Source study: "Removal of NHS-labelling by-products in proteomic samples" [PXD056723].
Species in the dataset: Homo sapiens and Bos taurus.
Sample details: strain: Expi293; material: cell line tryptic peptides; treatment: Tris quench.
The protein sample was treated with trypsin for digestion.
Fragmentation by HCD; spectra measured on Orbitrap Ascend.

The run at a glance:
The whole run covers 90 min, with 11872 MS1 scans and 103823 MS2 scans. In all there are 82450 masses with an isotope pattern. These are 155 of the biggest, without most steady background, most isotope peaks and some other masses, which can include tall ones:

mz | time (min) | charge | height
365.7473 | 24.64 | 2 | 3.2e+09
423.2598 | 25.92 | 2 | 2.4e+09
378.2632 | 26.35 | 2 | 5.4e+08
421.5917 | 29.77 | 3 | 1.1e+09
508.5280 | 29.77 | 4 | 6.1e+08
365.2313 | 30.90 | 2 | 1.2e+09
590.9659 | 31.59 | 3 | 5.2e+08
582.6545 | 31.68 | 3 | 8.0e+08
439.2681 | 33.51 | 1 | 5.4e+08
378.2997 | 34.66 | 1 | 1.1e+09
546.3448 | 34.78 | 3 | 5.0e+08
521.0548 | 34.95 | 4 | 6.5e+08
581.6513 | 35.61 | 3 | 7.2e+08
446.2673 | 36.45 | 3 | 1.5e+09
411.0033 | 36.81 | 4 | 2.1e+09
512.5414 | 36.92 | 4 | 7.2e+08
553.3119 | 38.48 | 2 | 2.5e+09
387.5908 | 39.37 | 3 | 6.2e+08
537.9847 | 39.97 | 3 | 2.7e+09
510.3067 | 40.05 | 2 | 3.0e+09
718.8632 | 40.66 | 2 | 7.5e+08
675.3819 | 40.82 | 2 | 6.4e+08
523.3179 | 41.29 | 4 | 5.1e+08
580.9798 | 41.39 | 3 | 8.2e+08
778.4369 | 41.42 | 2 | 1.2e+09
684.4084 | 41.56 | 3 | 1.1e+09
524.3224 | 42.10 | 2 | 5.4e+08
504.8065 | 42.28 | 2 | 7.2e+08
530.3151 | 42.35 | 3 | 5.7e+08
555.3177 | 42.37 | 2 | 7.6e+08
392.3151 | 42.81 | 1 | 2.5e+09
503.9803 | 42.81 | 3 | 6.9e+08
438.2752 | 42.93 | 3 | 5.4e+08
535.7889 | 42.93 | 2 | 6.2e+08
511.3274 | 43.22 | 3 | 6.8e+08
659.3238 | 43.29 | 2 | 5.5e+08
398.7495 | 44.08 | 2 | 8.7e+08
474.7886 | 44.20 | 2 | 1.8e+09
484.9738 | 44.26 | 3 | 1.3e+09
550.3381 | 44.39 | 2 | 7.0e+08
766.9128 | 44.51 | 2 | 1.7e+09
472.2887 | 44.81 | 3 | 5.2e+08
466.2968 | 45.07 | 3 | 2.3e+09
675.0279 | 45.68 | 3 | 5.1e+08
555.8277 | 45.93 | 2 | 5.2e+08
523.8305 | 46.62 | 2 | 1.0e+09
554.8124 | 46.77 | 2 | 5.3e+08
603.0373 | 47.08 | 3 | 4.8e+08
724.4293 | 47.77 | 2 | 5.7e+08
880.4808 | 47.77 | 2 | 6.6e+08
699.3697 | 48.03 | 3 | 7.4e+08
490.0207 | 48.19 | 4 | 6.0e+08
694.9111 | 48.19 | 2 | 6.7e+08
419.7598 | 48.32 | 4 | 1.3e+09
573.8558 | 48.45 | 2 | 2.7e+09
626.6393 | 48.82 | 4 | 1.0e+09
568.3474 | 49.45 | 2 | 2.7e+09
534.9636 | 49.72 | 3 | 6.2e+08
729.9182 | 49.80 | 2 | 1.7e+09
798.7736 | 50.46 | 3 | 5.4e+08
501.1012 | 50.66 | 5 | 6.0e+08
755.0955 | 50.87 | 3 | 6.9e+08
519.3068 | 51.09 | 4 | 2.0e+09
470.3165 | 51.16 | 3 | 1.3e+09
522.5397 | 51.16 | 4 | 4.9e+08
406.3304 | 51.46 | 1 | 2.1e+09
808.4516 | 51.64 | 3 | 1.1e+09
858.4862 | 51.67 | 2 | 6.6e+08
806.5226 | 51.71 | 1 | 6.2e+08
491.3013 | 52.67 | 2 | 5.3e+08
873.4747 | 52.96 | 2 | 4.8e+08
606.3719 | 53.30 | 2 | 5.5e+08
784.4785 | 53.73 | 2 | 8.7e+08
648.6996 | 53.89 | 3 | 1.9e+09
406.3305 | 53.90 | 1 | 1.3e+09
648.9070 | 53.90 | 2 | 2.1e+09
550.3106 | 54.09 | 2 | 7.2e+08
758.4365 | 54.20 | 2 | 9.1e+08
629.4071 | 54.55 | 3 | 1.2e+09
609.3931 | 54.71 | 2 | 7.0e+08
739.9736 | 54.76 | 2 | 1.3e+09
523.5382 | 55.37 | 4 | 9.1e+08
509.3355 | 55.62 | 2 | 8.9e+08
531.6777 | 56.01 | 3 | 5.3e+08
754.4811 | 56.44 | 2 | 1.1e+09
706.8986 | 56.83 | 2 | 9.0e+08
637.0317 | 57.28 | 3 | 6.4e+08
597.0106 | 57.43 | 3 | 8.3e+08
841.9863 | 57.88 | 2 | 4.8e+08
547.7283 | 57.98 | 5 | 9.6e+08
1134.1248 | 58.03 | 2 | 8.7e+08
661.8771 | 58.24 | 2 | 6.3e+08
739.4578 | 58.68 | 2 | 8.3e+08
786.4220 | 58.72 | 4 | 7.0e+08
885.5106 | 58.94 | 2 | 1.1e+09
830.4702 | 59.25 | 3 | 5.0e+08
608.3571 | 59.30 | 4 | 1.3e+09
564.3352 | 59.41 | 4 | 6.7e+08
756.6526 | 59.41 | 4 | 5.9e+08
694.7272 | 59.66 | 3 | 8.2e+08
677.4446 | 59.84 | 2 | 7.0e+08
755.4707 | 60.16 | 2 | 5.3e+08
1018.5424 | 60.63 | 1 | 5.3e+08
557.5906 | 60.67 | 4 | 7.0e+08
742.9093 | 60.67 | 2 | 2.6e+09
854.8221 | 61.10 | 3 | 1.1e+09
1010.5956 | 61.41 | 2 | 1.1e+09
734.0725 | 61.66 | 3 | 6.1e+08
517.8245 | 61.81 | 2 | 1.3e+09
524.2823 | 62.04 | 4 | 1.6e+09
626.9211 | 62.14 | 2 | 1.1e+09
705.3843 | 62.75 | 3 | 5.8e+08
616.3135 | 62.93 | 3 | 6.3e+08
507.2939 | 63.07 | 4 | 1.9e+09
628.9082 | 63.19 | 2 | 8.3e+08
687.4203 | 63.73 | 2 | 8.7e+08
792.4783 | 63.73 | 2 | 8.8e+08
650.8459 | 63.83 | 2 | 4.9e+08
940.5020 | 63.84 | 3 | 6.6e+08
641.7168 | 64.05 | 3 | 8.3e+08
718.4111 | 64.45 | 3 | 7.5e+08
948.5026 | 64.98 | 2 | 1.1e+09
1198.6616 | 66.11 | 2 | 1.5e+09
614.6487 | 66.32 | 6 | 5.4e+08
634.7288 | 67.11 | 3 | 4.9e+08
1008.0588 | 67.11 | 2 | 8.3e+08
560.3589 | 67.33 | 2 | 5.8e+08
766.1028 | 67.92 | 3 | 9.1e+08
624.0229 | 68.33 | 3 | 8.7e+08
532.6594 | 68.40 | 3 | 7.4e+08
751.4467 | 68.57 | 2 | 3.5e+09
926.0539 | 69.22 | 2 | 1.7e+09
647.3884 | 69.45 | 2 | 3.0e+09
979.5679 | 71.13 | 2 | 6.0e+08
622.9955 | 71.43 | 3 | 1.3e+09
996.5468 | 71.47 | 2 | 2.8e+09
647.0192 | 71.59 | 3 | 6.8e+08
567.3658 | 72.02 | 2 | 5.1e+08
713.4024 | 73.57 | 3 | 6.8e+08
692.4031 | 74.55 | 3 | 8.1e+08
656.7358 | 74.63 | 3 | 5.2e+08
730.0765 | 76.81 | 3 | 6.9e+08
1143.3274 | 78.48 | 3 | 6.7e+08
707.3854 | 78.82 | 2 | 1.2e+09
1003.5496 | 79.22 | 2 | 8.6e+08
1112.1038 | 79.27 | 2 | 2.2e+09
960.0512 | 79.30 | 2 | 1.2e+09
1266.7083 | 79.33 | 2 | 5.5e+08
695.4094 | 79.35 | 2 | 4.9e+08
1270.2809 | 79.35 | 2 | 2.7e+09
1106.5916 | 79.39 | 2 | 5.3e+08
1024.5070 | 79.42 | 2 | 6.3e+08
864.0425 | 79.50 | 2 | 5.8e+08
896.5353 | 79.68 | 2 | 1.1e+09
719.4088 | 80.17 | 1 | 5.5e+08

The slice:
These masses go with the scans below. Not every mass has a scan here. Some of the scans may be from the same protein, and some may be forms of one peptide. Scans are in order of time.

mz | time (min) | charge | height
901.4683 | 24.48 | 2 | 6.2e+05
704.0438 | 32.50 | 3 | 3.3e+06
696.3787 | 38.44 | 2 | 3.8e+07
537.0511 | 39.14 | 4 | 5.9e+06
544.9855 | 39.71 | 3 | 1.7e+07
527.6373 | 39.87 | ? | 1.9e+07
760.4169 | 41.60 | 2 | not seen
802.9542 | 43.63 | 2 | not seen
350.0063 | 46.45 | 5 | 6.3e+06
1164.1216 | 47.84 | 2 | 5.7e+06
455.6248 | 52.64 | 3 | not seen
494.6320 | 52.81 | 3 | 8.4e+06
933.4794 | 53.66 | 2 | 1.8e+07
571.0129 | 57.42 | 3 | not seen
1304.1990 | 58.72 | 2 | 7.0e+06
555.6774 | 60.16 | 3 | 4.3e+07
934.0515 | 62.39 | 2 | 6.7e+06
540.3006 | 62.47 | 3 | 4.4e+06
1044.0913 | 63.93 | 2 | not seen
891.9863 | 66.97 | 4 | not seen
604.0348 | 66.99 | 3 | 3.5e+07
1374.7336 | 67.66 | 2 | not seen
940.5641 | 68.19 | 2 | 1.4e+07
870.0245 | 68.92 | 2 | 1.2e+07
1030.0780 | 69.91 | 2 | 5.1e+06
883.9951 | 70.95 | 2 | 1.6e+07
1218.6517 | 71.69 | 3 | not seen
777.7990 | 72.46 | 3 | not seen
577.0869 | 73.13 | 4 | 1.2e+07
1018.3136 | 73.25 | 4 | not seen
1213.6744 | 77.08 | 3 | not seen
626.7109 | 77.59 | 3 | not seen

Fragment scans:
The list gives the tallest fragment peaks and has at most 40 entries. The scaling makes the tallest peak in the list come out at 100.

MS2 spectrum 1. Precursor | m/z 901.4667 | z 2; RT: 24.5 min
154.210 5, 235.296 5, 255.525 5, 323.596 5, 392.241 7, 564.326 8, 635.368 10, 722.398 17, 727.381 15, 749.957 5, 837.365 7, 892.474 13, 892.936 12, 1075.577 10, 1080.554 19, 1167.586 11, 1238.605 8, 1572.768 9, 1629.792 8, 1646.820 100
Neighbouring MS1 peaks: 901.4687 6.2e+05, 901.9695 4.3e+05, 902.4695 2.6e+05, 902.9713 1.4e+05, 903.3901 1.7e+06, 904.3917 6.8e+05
Annotation: {"b1": 392.241, "b3": 564.326, "b4": 635.368, "b5": 722.398, "y6": 727.381, "precursor-H2O(2+)": 892.474, "b8": 1075.577, "y9": 1080.554, "y10": 1167.586, "y11": 1238.605}
Top candidate: [+304.2071]-SATASPQQPQAQQR (good, 90%)
Source protein: Isoform 4 of Sorbin and SH3 domain-containing protein 1 (SORBS1, Q9BX66-4) (or a close relative)

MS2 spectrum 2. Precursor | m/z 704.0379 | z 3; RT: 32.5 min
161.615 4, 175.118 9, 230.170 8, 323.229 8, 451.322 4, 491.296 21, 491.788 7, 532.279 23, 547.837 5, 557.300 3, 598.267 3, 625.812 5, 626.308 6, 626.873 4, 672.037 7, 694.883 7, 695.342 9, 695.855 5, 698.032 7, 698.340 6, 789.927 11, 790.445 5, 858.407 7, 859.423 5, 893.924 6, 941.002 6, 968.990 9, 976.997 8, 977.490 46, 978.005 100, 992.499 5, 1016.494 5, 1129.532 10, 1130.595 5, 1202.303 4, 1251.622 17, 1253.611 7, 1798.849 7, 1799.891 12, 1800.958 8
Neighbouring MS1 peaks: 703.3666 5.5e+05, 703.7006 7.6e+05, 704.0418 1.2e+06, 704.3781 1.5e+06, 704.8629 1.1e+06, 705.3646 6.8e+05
Annotation: {"y1": 175.118, "b3(2+)": 491.296, "y5": 532.279, "b4(2+)": 547.837, "b6(2+)": 626.873, "b9(2+)": 789.927, "y8": 858.407}
Top candidate: [+304.2071]-EK[+304.2071]DISAPNDGTAQR (good, 90%)
Source protein: Tyrosyl-DNA phosphodiesterase 1 (TDP1, Q9NUW8)

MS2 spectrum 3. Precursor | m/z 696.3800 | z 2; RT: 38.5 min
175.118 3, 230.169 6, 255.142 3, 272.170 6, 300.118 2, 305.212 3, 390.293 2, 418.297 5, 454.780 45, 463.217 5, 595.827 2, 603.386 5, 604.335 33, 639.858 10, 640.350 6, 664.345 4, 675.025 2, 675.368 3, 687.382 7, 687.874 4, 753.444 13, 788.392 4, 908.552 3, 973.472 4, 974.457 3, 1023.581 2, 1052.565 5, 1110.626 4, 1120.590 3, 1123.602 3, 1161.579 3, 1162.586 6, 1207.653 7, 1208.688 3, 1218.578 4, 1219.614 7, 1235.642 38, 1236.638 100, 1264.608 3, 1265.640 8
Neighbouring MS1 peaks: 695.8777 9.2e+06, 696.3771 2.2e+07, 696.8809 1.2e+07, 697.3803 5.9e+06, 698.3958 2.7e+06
Annotation: {"y1": 175.118, "y2-NH3": 255.142, "y2": 272.170, "int PSD": 300.118, "cleaved tag": 305.212, "y5(2+)": 454.780, "y8-NH3(2+)": 595.827, "y8(2+)": 604.335, "y9(2+)": 639.858, "precursor-H2O(2+)": 687.382, "precursor-NH3(2+)": 687.874, "y5": 908.552, "y6": 1023.581, "y7": 1110.626, "b8": 1120.590, "y8": 1207.653}
Top candidate: [+42.0106]-AAPSDGFK[+304.2071]PR (firm, 99%)
Source protein: Ribosomal RNA small subunit methyltransferase NEP1 (EMG1, Q92979)

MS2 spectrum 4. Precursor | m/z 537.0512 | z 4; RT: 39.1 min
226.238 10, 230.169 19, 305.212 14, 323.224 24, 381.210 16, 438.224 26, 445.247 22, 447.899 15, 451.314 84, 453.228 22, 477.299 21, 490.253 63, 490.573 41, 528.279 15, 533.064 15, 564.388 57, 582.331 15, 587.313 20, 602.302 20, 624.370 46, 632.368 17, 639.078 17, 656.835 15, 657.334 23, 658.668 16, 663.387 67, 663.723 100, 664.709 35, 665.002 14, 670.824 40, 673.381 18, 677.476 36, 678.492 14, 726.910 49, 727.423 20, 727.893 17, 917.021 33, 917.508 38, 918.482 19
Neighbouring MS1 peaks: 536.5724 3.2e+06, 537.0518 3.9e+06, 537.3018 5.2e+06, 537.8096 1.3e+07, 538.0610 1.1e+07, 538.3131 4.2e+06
Annotation: {"cleaved tag": 305.212, "b4(2+)": 381.210, "b5(2+)": 445.247, "y1": 451.314, "b2": 477.299, "b10(3+)": 490.253, "y2": 564.388, "b8(2+)": 602.302, "b3": 624.370, "b9(2+)": 670.824, "y3": 677.476}
Top candidate: [+304.2071]-TAFHQEQGHQLLK[+304.2071] (firm, 99%)
Source protein: Thiopurine S-methyltransferase (TPMT, P51580)

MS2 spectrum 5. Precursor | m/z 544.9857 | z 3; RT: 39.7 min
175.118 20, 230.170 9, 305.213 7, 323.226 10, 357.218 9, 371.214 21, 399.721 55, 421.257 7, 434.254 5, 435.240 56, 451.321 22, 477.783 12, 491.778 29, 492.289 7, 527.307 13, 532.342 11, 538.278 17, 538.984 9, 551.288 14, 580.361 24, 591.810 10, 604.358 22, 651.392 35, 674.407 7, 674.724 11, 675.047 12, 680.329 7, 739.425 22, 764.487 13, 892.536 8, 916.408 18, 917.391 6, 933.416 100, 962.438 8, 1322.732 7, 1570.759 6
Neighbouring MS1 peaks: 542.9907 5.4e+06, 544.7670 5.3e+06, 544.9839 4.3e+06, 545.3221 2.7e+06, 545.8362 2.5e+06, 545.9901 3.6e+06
Annotation: {"cleaved tag": 305.213, "b4(2+)": 371.214, "b5(2+)": 399.721, "b1": 434.254, "b6(2+)": 435.240, "y1": 451.321, "b7(2+)": 491.778, "b8(2+)": 527.307, "precursor-H2O(3+)": 538.984, "y2": 580.361, "b9(2+)": 591.810, "b3": 604.358, "y3": 651.392, "y4": 764.487, "y6": 892.536}
Top candidate: [+304.2071]-ELGHGALAEK[+304.2071] (firm, 99%)
Source protein: Polyribonucleotide nucleotidyltransferase 1, mitochondrial (PNPT1, Q8TCS8)

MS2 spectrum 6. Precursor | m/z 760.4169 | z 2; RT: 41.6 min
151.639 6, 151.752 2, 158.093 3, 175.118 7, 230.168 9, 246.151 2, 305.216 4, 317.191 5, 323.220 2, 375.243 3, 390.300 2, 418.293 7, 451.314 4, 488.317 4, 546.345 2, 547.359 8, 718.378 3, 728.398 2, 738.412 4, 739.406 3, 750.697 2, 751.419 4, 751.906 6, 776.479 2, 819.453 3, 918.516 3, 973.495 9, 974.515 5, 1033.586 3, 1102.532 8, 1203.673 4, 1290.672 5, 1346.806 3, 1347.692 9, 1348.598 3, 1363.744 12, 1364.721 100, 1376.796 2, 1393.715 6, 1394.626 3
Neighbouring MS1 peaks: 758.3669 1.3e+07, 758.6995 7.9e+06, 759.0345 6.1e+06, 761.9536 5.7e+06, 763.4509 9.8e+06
Annotation: {"y1-NH3": 158.093, "y1": 175.118, "y2": 246.151, "y3": 317.191, "a1": 390.300, "b1": 418.293, "precursor-H2O(2+)": 751.419, "precursor-NH3(2+)": 751.906, "b5": 819.453, "b6": 918.516, "y10": 973.495, "y11": 1102.532, "b9": 1203.673}
Top candidate: [+304.2071]-LEGNTVGVEAAR (firm, 99%)
Source protein: Ran GTPase-activating protein 1 (RANGAP1, P46060)

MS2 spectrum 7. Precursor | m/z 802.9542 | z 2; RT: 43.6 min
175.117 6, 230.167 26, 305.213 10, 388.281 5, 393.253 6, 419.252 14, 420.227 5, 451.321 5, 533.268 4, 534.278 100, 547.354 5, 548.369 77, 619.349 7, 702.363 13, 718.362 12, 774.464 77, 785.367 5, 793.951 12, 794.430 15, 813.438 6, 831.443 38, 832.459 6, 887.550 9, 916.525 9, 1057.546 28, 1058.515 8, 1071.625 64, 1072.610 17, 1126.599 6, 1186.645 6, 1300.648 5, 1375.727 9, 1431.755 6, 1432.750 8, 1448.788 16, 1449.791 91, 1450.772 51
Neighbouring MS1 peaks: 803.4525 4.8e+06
Annotation: {"cleaved tag": 305.213, "b1": 419.252, "y1": 451.321, "b2": 534.278, "y2": 548.369, "b4": 718.362, "y4": 774.464, "precursor-H2O(2+)": 793.951, "precursor-NH3(2+)": 794.430, "b5-H2O": 813.438, "b5": 831.443, "y5": 887.550, "b7": 1057.546, "y7": 1071.625, "y8": 1186.645}
Top candidate: [+304.2071]-NDPSLPEPK[+304.2071] (firm, 99%)
Source protein: Asparagine--tRNA ligase, cytoplasmic (NARS1, O43776) (or a close relative)

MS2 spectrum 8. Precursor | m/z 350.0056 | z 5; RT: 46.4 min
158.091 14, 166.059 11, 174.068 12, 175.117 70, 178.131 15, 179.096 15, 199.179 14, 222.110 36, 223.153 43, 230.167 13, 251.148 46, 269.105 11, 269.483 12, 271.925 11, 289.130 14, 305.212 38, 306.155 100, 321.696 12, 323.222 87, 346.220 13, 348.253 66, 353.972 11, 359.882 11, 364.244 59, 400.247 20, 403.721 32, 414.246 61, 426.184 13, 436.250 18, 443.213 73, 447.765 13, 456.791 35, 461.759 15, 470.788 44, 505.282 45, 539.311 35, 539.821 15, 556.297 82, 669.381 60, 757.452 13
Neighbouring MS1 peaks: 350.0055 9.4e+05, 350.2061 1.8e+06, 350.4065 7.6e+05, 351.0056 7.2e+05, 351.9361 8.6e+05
Annotation: {"y1-NH3": 158.091, "y1": 175.117, "y3(2+)": 222.110, "y2-NH3": 289.130, "cleaved tag": 305.212, "y2": 306.155, "a1": 364.244, "y3-NH3": 426.184, "y3": 443.213, "y4": 556.297, "y5": 669.381}
Top candidate: [+304.2071]-SLAAM[+15.9949]LIGILHMR (fair, 65%)
Source protein: Testis-expressed protein 10 (TEX10, Q9NXF1), if the peptide is right

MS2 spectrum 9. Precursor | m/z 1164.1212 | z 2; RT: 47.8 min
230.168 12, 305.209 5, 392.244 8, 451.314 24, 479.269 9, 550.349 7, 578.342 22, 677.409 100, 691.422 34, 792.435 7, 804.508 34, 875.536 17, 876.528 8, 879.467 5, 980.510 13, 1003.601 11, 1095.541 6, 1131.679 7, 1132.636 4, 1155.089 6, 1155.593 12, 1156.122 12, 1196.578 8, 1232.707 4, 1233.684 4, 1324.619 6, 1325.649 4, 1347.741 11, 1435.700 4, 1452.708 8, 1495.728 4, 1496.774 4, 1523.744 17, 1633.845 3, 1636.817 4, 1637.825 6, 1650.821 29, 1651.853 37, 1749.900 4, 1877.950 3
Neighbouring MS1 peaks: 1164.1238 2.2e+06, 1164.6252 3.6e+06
Annotation: {"cleaved tag": 305.209, "b1": 392.244, "y1": 451.314, "b2": 479.269, "a3": 550.349, "b3": 578.342, "y3": 677.409, "b4": 691.422, "y4": 792.435, "b5": 804.508, "b6": 875.536, "y5": 879.467, "y6": 980.510, "b7": 1003.601, "y7": 1095.541, "b8": 1131.679, "precursor-NH3(2+)": 1155.593, "y8": 1196.578, "b9": 1232.707, "y9": 1324.619, "b10": 1347.741, "y10": 1452.708, "y11": 1523.744, "y12": 1636.817, "y12 13C": 1637.825, "b13": 1650.821, "y13": 1749.900}
Top candidate: [+304.2071]-SSVLIAQQTDTSDPEK[+304.2071] (firm, 99%)
Source protein: Ran GTPase-activating protein 1 (RANGAP1, P46060)

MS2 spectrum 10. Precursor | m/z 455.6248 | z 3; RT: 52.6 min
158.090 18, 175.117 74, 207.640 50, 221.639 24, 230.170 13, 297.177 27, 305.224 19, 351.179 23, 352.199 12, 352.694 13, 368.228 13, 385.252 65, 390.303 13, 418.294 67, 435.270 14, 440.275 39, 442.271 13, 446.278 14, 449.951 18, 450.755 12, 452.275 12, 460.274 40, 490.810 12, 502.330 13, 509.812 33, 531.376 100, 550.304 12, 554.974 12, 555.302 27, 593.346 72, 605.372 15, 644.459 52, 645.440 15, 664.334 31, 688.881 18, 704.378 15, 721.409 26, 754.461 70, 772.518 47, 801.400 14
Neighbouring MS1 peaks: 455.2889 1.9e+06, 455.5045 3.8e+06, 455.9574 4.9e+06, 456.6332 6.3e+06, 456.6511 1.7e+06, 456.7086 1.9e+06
Annotation: {"y1-NH3": 158.090, "y1": 175.117, "y5(2+)": 297.177, "y6-NH3(2+)": 352.694, "y3-NH3": 368.228, "y3": 385.252, "a1": 390.303, "b1": 418.294, "precursor-NH3(3+)": 449.951, "b6(2+)": 490.810, "b2": 531.376, "y5": 593.346, "b3": 644.459, "y6-NH3": 704.378, "y6": 721.409, "b4": 772.518}
Top candidate: [+304.2071]-LLLQHAPLR (firm, 99%)
Source protein: Testis-expressed protein 10 (TEX10, Q9NXF1)

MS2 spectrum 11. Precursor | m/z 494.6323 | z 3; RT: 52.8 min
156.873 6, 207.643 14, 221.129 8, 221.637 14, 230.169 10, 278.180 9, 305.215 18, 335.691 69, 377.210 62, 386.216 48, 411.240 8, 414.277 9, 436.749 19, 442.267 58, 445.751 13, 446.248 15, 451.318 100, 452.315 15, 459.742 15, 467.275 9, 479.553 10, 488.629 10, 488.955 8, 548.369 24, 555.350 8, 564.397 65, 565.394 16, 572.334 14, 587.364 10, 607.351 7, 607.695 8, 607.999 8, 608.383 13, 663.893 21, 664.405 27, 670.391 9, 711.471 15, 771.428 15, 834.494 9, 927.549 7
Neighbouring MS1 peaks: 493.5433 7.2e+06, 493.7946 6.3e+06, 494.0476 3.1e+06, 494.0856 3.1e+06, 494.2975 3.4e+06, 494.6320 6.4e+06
Annotation: {"b1(2+)": 221.637, "b2(2+)": 278.180, "b3(2+)": 335.691, "b4-H2O(2+)": 377.210, "b4(2+)": 386.216, "a1": 414.277, "b1": 442.267, "y1": 451.318, "b5(2+)": 459.742, "precursor-H2O(3+)": 488.629, "precursor-NH3(3+)": 488.955, "b2": 555.350, "y2": 564.397, "b3": 670.391, "y3": 711.471, "b4": 771.428, "y5": 927.549}
Top candidate: [+304.2071]-HLDTFLK[+304.2071] (firm, 99%)
Source protein: Thiopurine S-methyltransferase (TPMT, P51580)

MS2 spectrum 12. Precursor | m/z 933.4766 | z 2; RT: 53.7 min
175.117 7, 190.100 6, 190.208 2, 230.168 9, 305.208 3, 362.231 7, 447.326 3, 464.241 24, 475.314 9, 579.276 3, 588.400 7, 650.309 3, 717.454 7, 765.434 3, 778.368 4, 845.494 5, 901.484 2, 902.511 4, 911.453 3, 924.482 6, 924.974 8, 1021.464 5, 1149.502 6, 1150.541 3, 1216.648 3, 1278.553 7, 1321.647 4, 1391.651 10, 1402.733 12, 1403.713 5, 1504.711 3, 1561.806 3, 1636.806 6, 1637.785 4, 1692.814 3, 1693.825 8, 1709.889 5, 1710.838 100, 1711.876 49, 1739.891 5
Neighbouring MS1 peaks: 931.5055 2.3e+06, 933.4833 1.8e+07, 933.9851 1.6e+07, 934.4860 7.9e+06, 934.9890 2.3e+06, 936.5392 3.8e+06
Annotation: {"y1": 175.117, "b1": 362.231, "a2": 447.326, "y4": 464.241, "b2": 475.314, "y5": 579.276, "b3": 588.400, "y6": 650.309, "b4": 717.454, "y7": 778.368, "b5": 845.494, "b6": 902.511, "precursor-H2O(2+)": 924.482, "precursor-NH3(2+)": 924.974, "y9": 1021.464, "y10": 1149.502, "b8": 1216.648, "y11": 1278.553, "y12": 1391.651, "b10": 1402.733, "y13": 1504.711}
Top candidate: [+304.2071]-GILEQGWQADSTTR (firm, 99%)
Source protein: COP9 signalosome complex subunit 8 (COPS8, Q99627)

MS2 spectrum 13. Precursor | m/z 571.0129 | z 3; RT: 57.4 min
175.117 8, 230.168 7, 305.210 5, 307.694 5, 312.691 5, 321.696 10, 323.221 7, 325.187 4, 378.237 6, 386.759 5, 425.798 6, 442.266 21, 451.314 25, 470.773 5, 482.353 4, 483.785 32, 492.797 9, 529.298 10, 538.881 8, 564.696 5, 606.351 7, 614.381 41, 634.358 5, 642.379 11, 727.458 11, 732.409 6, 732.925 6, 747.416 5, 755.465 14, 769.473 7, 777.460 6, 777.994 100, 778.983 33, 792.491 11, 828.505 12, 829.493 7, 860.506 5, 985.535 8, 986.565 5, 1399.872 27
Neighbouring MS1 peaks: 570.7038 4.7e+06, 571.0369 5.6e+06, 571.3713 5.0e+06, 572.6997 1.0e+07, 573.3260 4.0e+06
Annotation: {"cleaved tag": 305.210, "y2(2+)": 307.694, "b3-H2O(2+)": 312.691, "b3(2+)": 321.696, "b4(2+)": 378.237, "b1": 442.266, "y1": 451.314, "b6-H2O(2+)": 483.785, "b6(2+)": 492.797, "b2": 529.298, "y2": 614.381, "b3": 642.379, "y3": 727.458, "b4": 755.465, "y4": 828.505}
Top candidate: [+304.2071]-HSLLQTLYK[+304.2071] (firm, 99%)
Source protein: Ran GTPase-activating protein 1 (RANGAP1, P46060)

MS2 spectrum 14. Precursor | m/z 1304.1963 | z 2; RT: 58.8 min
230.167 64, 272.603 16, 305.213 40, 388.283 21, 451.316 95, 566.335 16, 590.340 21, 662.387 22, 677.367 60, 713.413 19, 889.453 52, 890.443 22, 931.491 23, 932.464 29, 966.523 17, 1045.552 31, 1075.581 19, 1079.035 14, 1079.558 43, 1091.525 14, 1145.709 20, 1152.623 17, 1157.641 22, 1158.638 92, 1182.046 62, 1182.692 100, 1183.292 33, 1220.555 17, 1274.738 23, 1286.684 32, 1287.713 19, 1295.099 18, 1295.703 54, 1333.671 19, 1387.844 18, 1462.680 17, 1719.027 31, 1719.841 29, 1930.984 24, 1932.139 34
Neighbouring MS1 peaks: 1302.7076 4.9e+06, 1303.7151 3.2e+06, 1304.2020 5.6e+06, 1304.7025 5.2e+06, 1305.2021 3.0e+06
Annotation: {"cleaved tag": 305.213, "y1": 451.316, "y2": 566.335, "b3": 677.367, "y3": 713.413, "b5": 889.453, "b13(2+)": 1079.035, "b7": 1091.525, "y4": 1145.709, "b8": 1220.555, "y5": 1274.738, "precursor-NH3(2+)": 1295.703, "b9": 1333.671, "y6": 1387.844, "b10": 1462.680}
Top candidate: [+42.0106]-SDK[+304.2071]PDMAEIEK[+304.2071]FDK[+304.2071] (firm, 99%)
Source protein: Thymosin beta-4 (TMSB4X, P62328)

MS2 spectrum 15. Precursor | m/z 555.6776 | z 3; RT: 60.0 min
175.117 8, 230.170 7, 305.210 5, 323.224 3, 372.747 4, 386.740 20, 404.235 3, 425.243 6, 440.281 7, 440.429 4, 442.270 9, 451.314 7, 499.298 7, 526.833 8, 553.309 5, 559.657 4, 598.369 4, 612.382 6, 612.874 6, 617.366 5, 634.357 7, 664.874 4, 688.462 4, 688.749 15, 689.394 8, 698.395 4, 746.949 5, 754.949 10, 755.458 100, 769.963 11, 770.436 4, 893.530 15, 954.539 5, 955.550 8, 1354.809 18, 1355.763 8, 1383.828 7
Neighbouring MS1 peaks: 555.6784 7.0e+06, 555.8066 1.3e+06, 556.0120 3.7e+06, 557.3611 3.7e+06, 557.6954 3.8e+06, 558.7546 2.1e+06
Annotation: none
Top candidate: unassigned

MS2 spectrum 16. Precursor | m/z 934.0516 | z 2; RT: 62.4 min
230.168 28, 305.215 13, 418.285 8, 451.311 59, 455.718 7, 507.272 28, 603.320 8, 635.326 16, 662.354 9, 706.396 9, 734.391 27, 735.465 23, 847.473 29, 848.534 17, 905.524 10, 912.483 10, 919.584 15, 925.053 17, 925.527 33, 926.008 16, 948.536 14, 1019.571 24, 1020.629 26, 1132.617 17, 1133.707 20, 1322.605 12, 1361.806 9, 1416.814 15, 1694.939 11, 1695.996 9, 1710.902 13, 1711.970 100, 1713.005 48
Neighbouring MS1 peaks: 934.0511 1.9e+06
Annotation: {"cleaved tag": 305.215, "y1": 451.311, "b2": 507.272, "b3": 635.326, "b4": 734.391, "y4": 735.465, "b5": 847.473, "y5": 848.534, "y6": 919.584, "precursor-H2O(2+)": 925.053, "precursor-NH3(2+)": 925.527, "b6": 948.536, "b7": 1019.571, "y7": 1020.629, "y8": 1133.707, "b11": 1416.814}
Top candidate: [+304.2071]-SDQVITAINGIK[+304.2071] (firm, 99%)
Source protein: Polyribonucleotide nucleotidyltransferase 1, mitochondrial (PNPT1, Q8TCS8)

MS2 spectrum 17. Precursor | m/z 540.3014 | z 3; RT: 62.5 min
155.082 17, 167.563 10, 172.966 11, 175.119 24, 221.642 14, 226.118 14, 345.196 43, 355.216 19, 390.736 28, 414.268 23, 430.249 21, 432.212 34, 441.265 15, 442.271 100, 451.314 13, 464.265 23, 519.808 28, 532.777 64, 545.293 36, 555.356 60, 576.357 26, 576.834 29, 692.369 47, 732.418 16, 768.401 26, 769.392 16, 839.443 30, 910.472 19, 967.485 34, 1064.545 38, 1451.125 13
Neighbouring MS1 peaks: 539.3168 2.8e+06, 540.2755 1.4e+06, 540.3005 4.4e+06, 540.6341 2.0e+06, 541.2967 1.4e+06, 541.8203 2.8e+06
Annotation: {"int PG": 155.082, "y1": 175.119, "b1(2+)": 221.642, "int PGA": 226.118, "b4(2+)": 355.216, "b5(2+)": 390.736, "y4": 432.212, "b1": 442.271, "b6(2+)": 464.265, "y10(2+)": 532.777, "y5": 545.293, "b2": 555.356, "y6": 692.369, "y7": 839.443, "y8": 910.472, "y9": 967.485, "y10": 1064.545}
Top candidate: [+304.2071]-HLPGAFFLGAER (firm, 99%)
Source protein: Zinc finger CCHC domain-containing protein 3 (ZCCHC3, Q9NUD5)

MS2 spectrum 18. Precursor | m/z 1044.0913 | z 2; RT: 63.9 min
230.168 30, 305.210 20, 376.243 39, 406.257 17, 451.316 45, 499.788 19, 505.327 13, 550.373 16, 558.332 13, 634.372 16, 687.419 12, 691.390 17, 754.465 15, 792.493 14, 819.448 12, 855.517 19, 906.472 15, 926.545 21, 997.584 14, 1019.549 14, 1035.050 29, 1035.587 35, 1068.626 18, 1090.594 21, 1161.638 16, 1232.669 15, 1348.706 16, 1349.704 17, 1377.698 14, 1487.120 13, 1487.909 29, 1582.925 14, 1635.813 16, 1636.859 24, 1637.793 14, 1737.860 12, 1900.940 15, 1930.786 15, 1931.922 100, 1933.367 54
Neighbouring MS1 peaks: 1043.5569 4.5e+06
Annotation: {"cleaved tag": 305.210, "b1": 406.257, "y1": 451.316, "b2": 505.327, "y2": 550.373, "b3": 634.372, "b4": 691.390, "y4": 754.465, "b6": 819.448, "y5": 855.517, "b7": 906.472, "y6": 926.545, "y7": 997.584, "b8": 1019.549, "precursor-NH3(2+)": 1035.587, "y8": 1068.626, "b9": 1090.594, "b10": 1161.638, "b11": 1232.669, "b15": 1636.859}
Top candidate: [+304.2071]-TVEGAGSIAAATGFVK[+304.2071] (firm, 99%)
Source protein: Alpha-synuclein (SNCA, P37840)

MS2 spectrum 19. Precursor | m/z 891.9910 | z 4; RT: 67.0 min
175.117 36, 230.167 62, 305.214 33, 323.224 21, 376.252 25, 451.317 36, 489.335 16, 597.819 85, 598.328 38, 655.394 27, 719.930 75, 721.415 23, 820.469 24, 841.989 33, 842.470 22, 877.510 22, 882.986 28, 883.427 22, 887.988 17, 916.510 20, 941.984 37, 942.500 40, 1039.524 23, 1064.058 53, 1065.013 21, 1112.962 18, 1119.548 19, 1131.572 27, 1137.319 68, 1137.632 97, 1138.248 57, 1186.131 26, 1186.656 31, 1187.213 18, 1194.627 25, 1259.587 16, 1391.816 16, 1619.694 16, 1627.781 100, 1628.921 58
Annotation: {"y1": 175.117, "cleaved tag": 305.214, "b1": 376.252, "b2": 489.335, "y7(2+)": 597.819, "b8(2+)": 719.930, "b4": 721.415, "b10(2+)": 841.989, "b6": 877.510, "y13(2+)": 941.984, "y15(2+)": 1064.058, "y16-H2O(2+)": 1119.548, "y7": 1194.627}
Top candidate: [+304.2071]-ALMTVGK[+304.2071]EPFPTIYVDSQK[+304.2071]ENER (good, 90%)
Source protein: Asparagine--tRNA ligase, cytoplasmic (NARS1, O43776) (or a close relative)

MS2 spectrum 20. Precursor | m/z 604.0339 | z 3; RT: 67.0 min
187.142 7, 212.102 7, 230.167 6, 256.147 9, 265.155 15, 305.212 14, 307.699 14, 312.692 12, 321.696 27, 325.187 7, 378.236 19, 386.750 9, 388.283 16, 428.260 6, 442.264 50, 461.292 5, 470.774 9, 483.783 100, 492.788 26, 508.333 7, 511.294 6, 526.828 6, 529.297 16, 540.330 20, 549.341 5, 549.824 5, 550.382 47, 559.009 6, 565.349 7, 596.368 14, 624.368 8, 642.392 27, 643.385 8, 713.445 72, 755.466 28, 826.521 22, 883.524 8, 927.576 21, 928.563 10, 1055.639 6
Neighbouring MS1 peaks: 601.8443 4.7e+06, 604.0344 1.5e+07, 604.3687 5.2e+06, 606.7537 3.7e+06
Compared with scan 13, the neutral mass is about 99.06 Da heavier. Recurring here: that scan's b2, b3, b3(2+), b4, b4(2+) and b6(2+). Shifted by that mass: scan 13's y1 to 550.382 (y2 here), y2 to 713.445 (y3 here), y3 to 826.521 (y4 here), y4 to 927.576 (y5 here).
Annotation: {"b2-H2O(2+)": 256.147, "b2(2+)": 265.155, "cleaved tag": 305.212, "b3-H2O(2+)": 312.692, "b3(2+)": 321.696, "b4(2+)": 378.236, "b5(2+)": 442.264, "b6-H2O(2+)": 483.783, "b6(2+)": 492.788, "b2-H2O": 511.294, "b2": 529.297, "b7-H2O(2+)": 540.330, "y2": 550.382, "int YK[+304.2071]": 596.368, "b3-H2O": 624.368, "b3": 642.392, "y3": 713.445, "b4": 755.466, "y4": 826.521, "b5": 883.524, "y5": 927.576, "y6": 1055.639}
Top candidate: [+304.2071]-HSLLQTLYK[+304.2071]V (firm, 99%)
Source protein: Ran GTPase-activating protein 1 (RANGAP1, P46060)

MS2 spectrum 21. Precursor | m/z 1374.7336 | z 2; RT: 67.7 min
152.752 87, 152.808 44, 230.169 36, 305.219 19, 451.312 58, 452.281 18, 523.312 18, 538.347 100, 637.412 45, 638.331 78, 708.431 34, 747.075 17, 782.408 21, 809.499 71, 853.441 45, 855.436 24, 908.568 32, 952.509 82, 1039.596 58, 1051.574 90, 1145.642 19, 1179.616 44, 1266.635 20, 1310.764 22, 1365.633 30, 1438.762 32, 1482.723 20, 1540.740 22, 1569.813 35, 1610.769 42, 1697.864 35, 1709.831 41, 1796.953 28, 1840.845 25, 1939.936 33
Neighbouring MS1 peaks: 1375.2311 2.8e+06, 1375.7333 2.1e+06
Annotation: {"y1": 451.312, "b1": 452.281, "b2": 523.312, "y2": 538.347, "y3": 637.412, "b3": 638.331, "b5": 782.408, "y5": 809.499, "b6": 853.441, "y6": 908.568, "b7": 952.509, "y7": 1039.596, "b8": 1051.574, "b9": 1179.616, "b10": 1266.635, "y10": 1310.764, "y13": 1569.813, "b14": 1610.769, "y14": 1697.864, "b15": 1709.831, "y15": 1796.953, "b17": 1939.936}
Top candidate: [+304.2071]-FADGSAVVQSGDTAVMVTAVSK[+304.2071] (firm, 99%)
Source protein: Polyribonucleotide nucleotidyltransferase 1, mitochondrial (PNPT1, Q8TCS8)

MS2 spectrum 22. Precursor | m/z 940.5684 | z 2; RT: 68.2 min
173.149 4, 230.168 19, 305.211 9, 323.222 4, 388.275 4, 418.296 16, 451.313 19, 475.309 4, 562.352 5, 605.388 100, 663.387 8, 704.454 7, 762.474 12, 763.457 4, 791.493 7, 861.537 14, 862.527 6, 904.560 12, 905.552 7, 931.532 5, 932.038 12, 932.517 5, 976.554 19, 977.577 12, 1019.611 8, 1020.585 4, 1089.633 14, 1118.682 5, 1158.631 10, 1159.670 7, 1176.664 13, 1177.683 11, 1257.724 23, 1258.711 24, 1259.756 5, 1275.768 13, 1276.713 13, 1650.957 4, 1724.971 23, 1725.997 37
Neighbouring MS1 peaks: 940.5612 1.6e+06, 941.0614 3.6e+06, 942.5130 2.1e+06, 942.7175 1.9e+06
Annotation: {"cleaved tag": 305.211, "b1": 418.296, "y1": 451.313, "b2": 475.309, "b3": 562.352, "y3": 605.388, "b4": 663.387, "y4": 704.454, "b5": 762.474, "y5": 791.493, "b6": 861.537, "y6": 904.560, "precursor-NH3(2+)": 932.038, "b7": 976.554, "y7": 1019.611, "b8": 1089.633, "y8": 1118.682, "b9": 1176.664, "b10-H2O": 1257.724, "b10": 1275.768}
Top candidate: [+304.2071]-LGSTVVDLSVPGK[+304.2071] (firm, 99%)
Source protein: Threonylcarbamoyl-AMP synthase (YRDC, Q86U90)

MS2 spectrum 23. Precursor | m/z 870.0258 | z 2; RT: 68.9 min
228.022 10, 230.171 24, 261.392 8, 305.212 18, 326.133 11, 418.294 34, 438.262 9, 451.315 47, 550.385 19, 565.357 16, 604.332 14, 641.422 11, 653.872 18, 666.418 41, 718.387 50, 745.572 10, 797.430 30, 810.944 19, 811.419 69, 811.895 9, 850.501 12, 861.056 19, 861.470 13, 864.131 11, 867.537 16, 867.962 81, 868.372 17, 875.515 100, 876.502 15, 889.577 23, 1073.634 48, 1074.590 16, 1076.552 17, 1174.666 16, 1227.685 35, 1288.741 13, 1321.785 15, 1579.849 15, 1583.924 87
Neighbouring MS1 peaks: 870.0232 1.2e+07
Annotation: {"cleaved tag": 305.212, "b1": 418.294, "y1": 451.315, "y2": 550.385, "b2": 565.357, "b3": 666.418, "b5": 850.501, "y5": 889.577, "y7": 1073.634, "b9": 1288.741, "y9": 1321.785}
Top candidate: [+304.2071]-LFTPSPEIVK[+304.2071] (firm, 99%)
Source protein: Polyribonucleotide nucleotidyltransferase 1, mitochondrial (PNPT1, Q8TCS8)

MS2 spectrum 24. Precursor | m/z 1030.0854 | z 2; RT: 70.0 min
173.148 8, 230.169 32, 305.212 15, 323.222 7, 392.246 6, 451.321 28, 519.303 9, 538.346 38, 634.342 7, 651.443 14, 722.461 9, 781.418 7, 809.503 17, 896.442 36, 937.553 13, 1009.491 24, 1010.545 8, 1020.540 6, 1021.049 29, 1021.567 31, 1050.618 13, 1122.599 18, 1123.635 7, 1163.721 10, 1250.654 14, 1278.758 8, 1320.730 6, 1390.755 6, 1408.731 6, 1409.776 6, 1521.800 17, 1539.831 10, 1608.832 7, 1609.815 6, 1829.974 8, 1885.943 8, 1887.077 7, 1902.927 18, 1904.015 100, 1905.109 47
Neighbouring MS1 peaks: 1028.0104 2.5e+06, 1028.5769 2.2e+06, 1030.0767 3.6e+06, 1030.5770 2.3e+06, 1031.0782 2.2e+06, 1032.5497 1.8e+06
Annotation: {"cleaved tag": 305.212, "b1": 392.246, "y1": 451.321, "y2": 538.346, "b3": 634.342, "y3": 651.443, "y4": 722.461, "b4": 781.418, "y5": 809.503, "b5": 896.442, "y6": 937.553, "precursor-NH3(2+)": 1021.567, "y7": 1050.618, "b7": 1122.599, "y8": 1163.721, "b8": 1250.654, "y9": 1278.758, "b10-H2O": 1390.755, "b10": 1408.731, "b11": 1521.800, "y11": 1539.831, "b12": 1608.832}
Top candidate: [+304.2071]-SQNFDILQSAISK[+304.2071] (firm, 99%)
Source protein: Testis-expressed protein 10 (TEX10, Q9NXF1)

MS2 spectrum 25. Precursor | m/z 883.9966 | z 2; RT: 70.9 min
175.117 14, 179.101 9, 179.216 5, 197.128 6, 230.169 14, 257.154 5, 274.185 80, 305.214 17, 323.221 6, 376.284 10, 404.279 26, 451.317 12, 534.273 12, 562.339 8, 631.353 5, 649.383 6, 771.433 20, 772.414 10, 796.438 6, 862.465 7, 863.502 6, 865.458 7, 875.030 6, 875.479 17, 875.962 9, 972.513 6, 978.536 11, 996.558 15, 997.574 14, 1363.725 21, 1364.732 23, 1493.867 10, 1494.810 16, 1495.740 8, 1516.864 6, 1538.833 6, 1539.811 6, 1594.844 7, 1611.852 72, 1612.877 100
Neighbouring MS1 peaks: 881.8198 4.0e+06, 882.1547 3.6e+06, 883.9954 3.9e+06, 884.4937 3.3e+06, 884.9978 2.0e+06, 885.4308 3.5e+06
Annotation: {"y1": 175.117, "y2-NH3": 257.154, "y2": 274.185, "cleaved tag": 305.214, "a1": 376.284, "b1": 404.279, "b3": 562.339, "b4": 649.383, "y7": 771.433, "b5": 796.438, "b6-H2O": 865.458, "precursor-NH3(2+)": 875.479, "b7-H2O": 978.536, "b7": 996.558, "y13": 1363.725, "y13 13C": 1364.732}
Top candidate: [+304.2071]-VGTSFSIPVVSDVR (good, 90%)
Source protein: Ribosomal RNA small subunit methyltransferase NEP1 (EMG1, Q92979)

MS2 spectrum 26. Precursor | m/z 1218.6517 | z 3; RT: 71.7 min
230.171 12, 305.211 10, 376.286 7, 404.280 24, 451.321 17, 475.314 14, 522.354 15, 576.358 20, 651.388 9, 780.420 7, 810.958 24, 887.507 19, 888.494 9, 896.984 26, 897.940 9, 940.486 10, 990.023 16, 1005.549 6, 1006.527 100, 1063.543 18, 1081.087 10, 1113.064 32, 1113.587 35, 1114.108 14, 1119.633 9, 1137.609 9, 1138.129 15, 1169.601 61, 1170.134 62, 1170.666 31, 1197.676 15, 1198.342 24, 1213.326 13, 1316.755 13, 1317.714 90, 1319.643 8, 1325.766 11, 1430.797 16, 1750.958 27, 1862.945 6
Annotation: {"cleaved tag": 305.211, "a1": 376.286, "b1": 404.280, "y1": 451.321, "b2": 475.314, "y2": 522.354, "b3": 576.358, "y3": 651.388, "b6": 887.507, "y13(2+)": 888.494, "y6": 1006.527, "y7": 1119.633, "y9": 1317.714, "y10": 1430.797}
Top candidate: [+304.2071]-VATPVDWK[+304.2071]NGDSVM[+15.9949]VLPTIPEEEAK[+304.2071] (firm, 98%)
Source protein: Peroxiredoxin-6 (PRDX6, O77834, Bos taurus)

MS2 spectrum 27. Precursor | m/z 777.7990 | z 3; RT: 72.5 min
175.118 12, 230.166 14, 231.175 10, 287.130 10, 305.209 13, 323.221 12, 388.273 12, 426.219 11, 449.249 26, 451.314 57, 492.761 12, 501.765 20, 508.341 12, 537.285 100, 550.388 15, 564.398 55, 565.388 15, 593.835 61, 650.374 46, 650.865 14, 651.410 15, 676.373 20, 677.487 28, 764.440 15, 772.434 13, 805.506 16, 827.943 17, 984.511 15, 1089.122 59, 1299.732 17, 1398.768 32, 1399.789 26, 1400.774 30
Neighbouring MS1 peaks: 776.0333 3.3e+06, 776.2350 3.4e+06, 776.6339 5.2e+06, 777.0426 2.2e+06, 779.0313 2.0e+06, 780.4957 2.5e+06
Annotation: {"int TNA": 287.130, "y1": 451.314, "b6-H2O(2+)": 492.761, "b6(2+)": 501.765, "b7(2+)": 537.285, "y2": 564.398, "b8(2+)": 593.835, "b9(2+)": 650.374, "y3": 677.487, "b6-H2O": 984.511, "b9": 1299.732}
Top candidate: [+304.2071]-THMLTNAILVQQIIK[+304.2071] (firm, 99%)
Source protein: Testis-expressed protein 10 (TEX10, Q9NXF1)

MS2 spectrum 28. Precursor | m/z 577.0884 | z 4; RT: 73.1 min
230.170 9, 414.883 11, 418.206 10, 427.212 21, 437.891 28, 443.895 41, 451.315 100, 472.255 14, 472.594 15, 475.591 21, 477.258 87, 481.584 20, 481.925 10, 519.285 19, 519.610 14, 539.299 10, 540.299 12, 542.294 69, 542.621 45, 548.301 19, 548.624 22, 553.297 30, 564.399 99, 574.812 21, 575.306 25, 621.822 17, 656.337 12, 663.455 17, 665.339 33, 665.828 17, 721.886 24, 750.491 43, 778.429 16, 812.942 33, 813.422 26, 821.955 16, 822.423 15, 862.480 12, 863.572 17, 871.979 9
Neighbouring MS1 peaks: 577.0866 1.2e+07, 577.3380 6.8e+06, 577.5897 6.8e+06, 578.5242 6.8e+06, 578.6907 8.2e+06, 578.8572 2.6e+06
Annotation: {"b8(3+)": 414.883, "b9(3+)": 443.895, "y1": 451.315, "b2": 477.258, "b10(3+)": 481.584, "b11(3+)": 519.285, "b12(3+)": 548.301, "b7(2+)": 553.297, "y2": 564.399, "b8(2+)": 621.822, "b9-H2O(2+)": 656.337, "y3": 663.455, "b9(2+)": 665.339, "b10(2+)": 721.886, "y4": 750.491, "b11(2+)": 778.429, "b12-H2O(2+)": 812.942, "b12-NH3(2+)": 813.422, "b12(2+)": 821.955, "b13-H2O(2+)": 862.480, "y5": 863.572}
Top candidate: [+304.2071]-GDVREPFHSILSVLK[+304.2071] (firm, 99%)
Source protein: NAD(P)H-hydrate epimerase (NAXE, Q8NCW5)

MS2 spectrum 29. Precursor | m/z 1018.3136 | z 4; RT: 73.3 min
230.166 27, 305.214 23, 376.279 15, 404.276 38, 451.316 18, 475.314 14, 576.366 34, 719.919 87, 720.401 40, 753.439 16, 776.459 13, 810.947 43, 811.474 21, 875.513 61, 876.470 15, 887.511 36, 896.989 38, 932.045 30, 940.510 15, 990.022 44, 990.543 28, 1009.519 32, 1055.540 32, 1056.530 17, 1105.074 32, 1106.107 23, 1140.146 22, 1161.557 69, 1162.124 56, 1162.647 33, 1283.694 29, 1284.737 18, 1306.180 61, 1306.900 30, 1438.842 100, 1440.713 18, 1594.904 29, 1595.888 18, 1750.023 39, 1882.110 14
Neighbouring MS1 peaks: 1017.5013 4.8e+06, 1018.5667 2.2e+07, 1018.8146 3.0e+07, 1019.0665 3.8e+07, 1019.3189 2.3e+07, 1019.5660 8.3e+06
Compared with scan 26, the neutral mass is about 416.29 Da heavier. Shared peaks include scan 26's b1, b2, b3, b6 and y1.
Annotation: {"cleaved tag": 305.214, "a1": 376.279, "b1": 404.276, "y1": 451.316, "b2": 475.314, "b3": 576.366, "y7(2+)": 719.919, "b8(2+)": 753.439, "y8(2+)": 776.459, "y10(2+)": 875.513, "b6": 887.511, "y11(2+)": 932.045, "y15(2+)": 1140.146, "y7": 1438.842, "y10": 1750.023}
Top candidate: [+304.2071]-VATPVDWK[+304.2071]NGDSVMVLPTIPEEEAK[+304.2071]K[+304.2071] (good, 90%)
Source protein: Peroxiredoxin-6 (PRDX6, O77834, Bos taurus)

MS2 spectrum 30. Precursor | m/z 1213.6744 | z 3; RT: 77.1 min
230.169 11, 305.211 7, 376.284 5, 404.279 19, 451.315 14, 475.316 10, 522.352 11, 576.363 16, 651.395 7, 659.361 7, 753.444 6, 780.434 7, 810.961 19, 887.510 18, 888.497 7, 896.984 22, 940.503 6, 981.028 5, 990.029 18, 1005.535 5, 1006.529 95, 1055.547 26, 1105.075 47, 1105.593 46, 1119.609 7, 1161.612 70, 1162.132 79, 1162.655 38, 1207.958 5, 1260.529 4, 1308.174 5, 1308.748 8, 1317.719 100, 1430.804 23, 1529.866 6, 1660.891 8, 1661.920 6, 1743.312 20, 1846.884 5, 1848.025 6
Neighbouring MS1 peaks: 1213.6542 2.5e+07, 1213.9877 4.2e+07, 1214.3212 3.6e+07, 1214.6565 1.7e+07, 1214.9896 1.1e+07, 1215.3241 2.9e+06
Against scan 26, this peptide measures about 14.93 Da lighter. The peaks in common include scan 26's b6, y1, y2, y3, y6, y7, y9 and y10.
Annotation: {"cleaved tag": 305.211, "a1": 376.284, "b1": 404.279, "y1": 451.315, "b2": 475.316, "y2": 522.352, "b3": 576.363, "y3": 651.395, "y9(2+)": 659.361, "b8(2+)": 753.444, "y4": 780.434, "b9(2+)": 810.961, "b6": 887.510, "b11(2+)": 896.984, "b12(2+)": 940.503, "b13-H2O(2+)": 981.028, "b13(2+)": 990.029, "y6": 1006.529, "b14(2+)": 1055.547, "b15(2+)": 1105.075, "y7": 1119.609, "b16(2+)": 1161.612, "y9": 1317.719, "y10": 1430.804, "y11": 1529.866, "y12": 1660.891}
Top candidate: [+304.2071]-VATPVDWK[+304.2071]N[+0.9840]GDSVMVLPTIPEEEAK[+304.2071] (good, 90%)
Source protein: Peroxiredoxin-6 (PRDX6, O77834, Bos taurus)

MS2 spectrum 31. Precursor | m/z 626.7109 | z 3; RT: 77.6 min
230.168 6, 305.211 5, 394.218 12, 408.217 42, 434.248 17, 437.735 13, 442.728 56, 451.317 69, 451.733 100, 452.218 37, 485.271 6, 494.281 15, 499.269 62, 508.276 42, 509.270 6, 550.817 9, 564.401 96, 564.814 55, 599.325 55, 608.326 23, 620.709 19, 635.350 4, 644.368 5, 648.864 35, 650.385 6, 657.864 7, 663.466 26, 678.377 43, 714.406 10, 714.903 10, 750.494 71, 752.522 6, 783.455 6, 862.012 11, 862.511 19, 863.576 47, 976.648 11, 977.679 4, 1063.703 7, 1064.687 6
Against scan 28, the neutral mass is about 427.21 Da lighter. Shared peaks include that scan's y1, y2, y3, y4 and y5. Moved by the same mass, divided by the ion's charge: that scan's b8(2+) to 408.217 (b4(2+) here), b9(2+) to 451.733 (b5(2+) here), b10(2+) to 508.276 (b6(2+) here), b11(2+) to 564.814 (b7(2+) here).
Annotation: {"cleaved tag": 305.211, "b4(2+)": 408.217, "b1": 434.248, "b5-H2O(2+)": 442.728, "y1": 451.317, "b5(2+)": 451.733, "b6-H2O(2+)": 499.269, "b6(2+)": 508.276, "y2": 564.401, "b7(2+)": 564.814, "b8-H2O(2+)": 599.325, "b8(2+)": 608.326, "precursor-H2O(3+)": 620.709, "b9-H2O(2+)": 648.864, "a3": 650.385, "b9(2+)": 657.864, "y3": 663.466, "b3": 678.377, "b10(2+)": 714.406, "b10(2+) 13C": 714.903, "y4": 750.494, "y5": 863.576, "y6": 976.648, "y7": 1063.703}
Top candidate: [+304.2071]-EPFHSILSVLK[+304.2071] (firm, 99%)
Source protein: NAD(P)H-hydrate epimerase (NAXE, Q8NCW5)

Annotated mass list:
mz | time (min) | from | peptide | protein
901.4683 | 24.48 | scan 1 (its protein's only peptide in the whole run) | [+304.2071]-SATASPQQPQAQQR | SORBS1 (or a close relative) (rests on one peptide)
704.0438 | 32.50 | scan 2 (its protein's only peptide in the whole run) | [+304.2071]-EK[+304.2071]DISAPNDGTAQR | TDP1 (rests on one peptide)
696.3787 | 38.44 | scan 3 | [+42.0106]-AAPSDGFK[+304.2071]PR | EMG1
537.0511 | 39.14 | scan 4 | [+304.2071]-TAFHQEQGHQLLK[+304.2071] | TPMT
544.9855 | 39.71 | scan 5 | [+304.2071]-ELGHGALAEK[+304.2071] | PNPT1
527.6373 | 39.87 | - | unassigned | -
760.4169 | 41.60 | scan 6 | [+304.2071]-LEGNTVGVEAAR | RANGAP1
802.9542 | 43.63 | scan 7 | [+304.2071]-NDPSLPEPK[+304.2071] | NARS1 (or a close relative)
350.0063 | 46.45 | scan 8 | [+304.2071]-SLAAM[+15.9949]LIGILHMR (uncertain) | TEX10, if the peptide is right
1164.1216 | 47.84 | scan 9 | [+304.2071]-SSVLIAQQTDTSDPEK[+304.2071] | RANGAP1
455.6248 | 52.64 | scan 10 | [+304.2071]-LLLQHAPLR | TEX10
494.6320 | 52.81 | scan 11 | [+304.2071]-HLDTFLK[+304.2071] | TPMT
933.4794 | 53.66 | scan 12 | [+304.2071]-GILEQGWQADSTTR | COPS8
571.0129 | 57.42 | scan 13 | [+304.2071]-HSLLQTLYK[+304.2071] | RANGAP1
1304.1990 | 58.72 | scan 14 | [+42.0106]-SDK[+304.2071]PDMAEIEK[+304.2071]FDK[+304.2071] | TMSB4X
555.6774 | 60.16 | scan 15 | unassigned | -
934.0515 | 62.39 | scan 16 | [+304.2071]-SDQVITAINGIK[+304.2071] | PNPT1
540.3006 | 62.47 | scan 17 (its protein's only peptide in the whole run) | [+304.2071]-HLPGAFFLGAER | ZCCHC3 (rests on one peptide)
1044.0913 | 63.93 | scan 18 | [+304.2071]-TVEGAGSIAAATGFVK[+304.2071] | SNCA
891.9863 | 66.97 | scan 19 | [+304.2071]-ALMTVGK[+304.2071]EPFPTIYVDSQK[+304.2071]ENER | NARS1 (or a close relative)
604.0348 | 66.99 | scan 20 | [+304.2071]-HSLLQTLYK[+304.2071]V | RANGAP1
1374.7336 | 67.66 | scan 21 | [+304.2071]-FADGSAVVQSGDTAVMVTAVSK[+304.2071] | PNPT1
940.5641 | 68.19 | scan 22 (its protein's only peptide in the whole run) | [+304.2071]-LGSTVVDLSVPGK[+304.2071] | YRDC (rests on one peptide)
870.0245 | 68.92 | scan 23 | [+304.2071]-LFTPSPEIVK[+304.2071] | PNPT1
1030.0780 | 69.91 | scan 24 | [+304.2071]-SQNFDILQSAISK[+304.2071] | TEX10
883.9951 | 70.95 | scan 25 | [+304.2071]-VGTSFSIPVVSDVR | EMG1
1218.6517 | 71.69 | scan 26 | [+304.2071]-VATPVDWK[+304.2071]NGDSVM[+15.9949]VLPTIPEEEAK[+304.2071] | PRDX6
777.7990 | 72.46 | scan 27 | [+304.2071]-THMLTNAILVQQIIK[+304.2071] | TEX10
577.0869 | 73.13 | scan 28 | [+304.2071]-GDVREPFHSILSVLK[+304.2071] | NAXE
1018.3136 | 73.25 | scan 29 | [+304.2071]-VATPVDWK[+304.2071]NGDSVMVLPTIPEEEAK[+304.2071]K[+304.2071] | PRDX6
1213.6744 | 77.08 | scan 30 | [+304.2071]-VATPVDWK[+304.2071]N[+0.9840]GDSVMVLPTIPEEEAK[+304.2071] | PRDX6
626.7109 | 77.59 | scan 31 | [+304.2071]-EPFHSILSVLK[+304.2071] | NAXE

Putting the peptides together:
- Scans 3 and 25: 2 peptides of Ribosomal RNA small subunit methyltransferase NEP1 (EMG1, Q92979). These scans cover residues 2-11 and 174-187 of its 244 residues.
- Scans 4 and 11: 2 peptides of Thiopurine S-methyltransferase (TPMT, P51580). These scans cover residues 38-50 and 52-58 of its 245 residues.
- Scans 5, 16, 21 and 23: 4 peptides of Polyribonucleotide nucleotidyltransferase 1, mitochondrial (PNPT1, Q8TCS8). These scans cover residues 66-87, 276-285, 408-419 and 447-456 of its 783 residues.
- Scans 6, 9, 13 and 20: 4 peptides of Ran GTPase-activating protein 1 (RANGAP1, P46060). These scans cover residues 56-67, 453-468 and 578-587 of its 587 residues.
- Scans 7 and 19: 2 peptides of Asparagine--tRNA ligase, cytoplasmic (NARS1, O43776). These scans cover residues 32-54 and 105-113 of its 548 residues. Each could also come from a close relative.
- Scans 10, 24 and 27: 3 peptides of Testis-expressed protein 10 (TEX10, Q9NXF1). These scans cover residues 747-759 and 866-889 of its 929 residues. Scan 8 may belong here too.
- Scans 26, 29 and 30: 2 peptides of Peroxiredoxin-6 (PRDX6, O77834, Bos taurus). These scans cover residues 175-200 of its 224 residues.
- Scans 28 and 31: 2 peptides of NAD(P)H-hydrate epimerase (NAXE, Q8NCW5). These scans cover residues 194-208 of its 288 residues.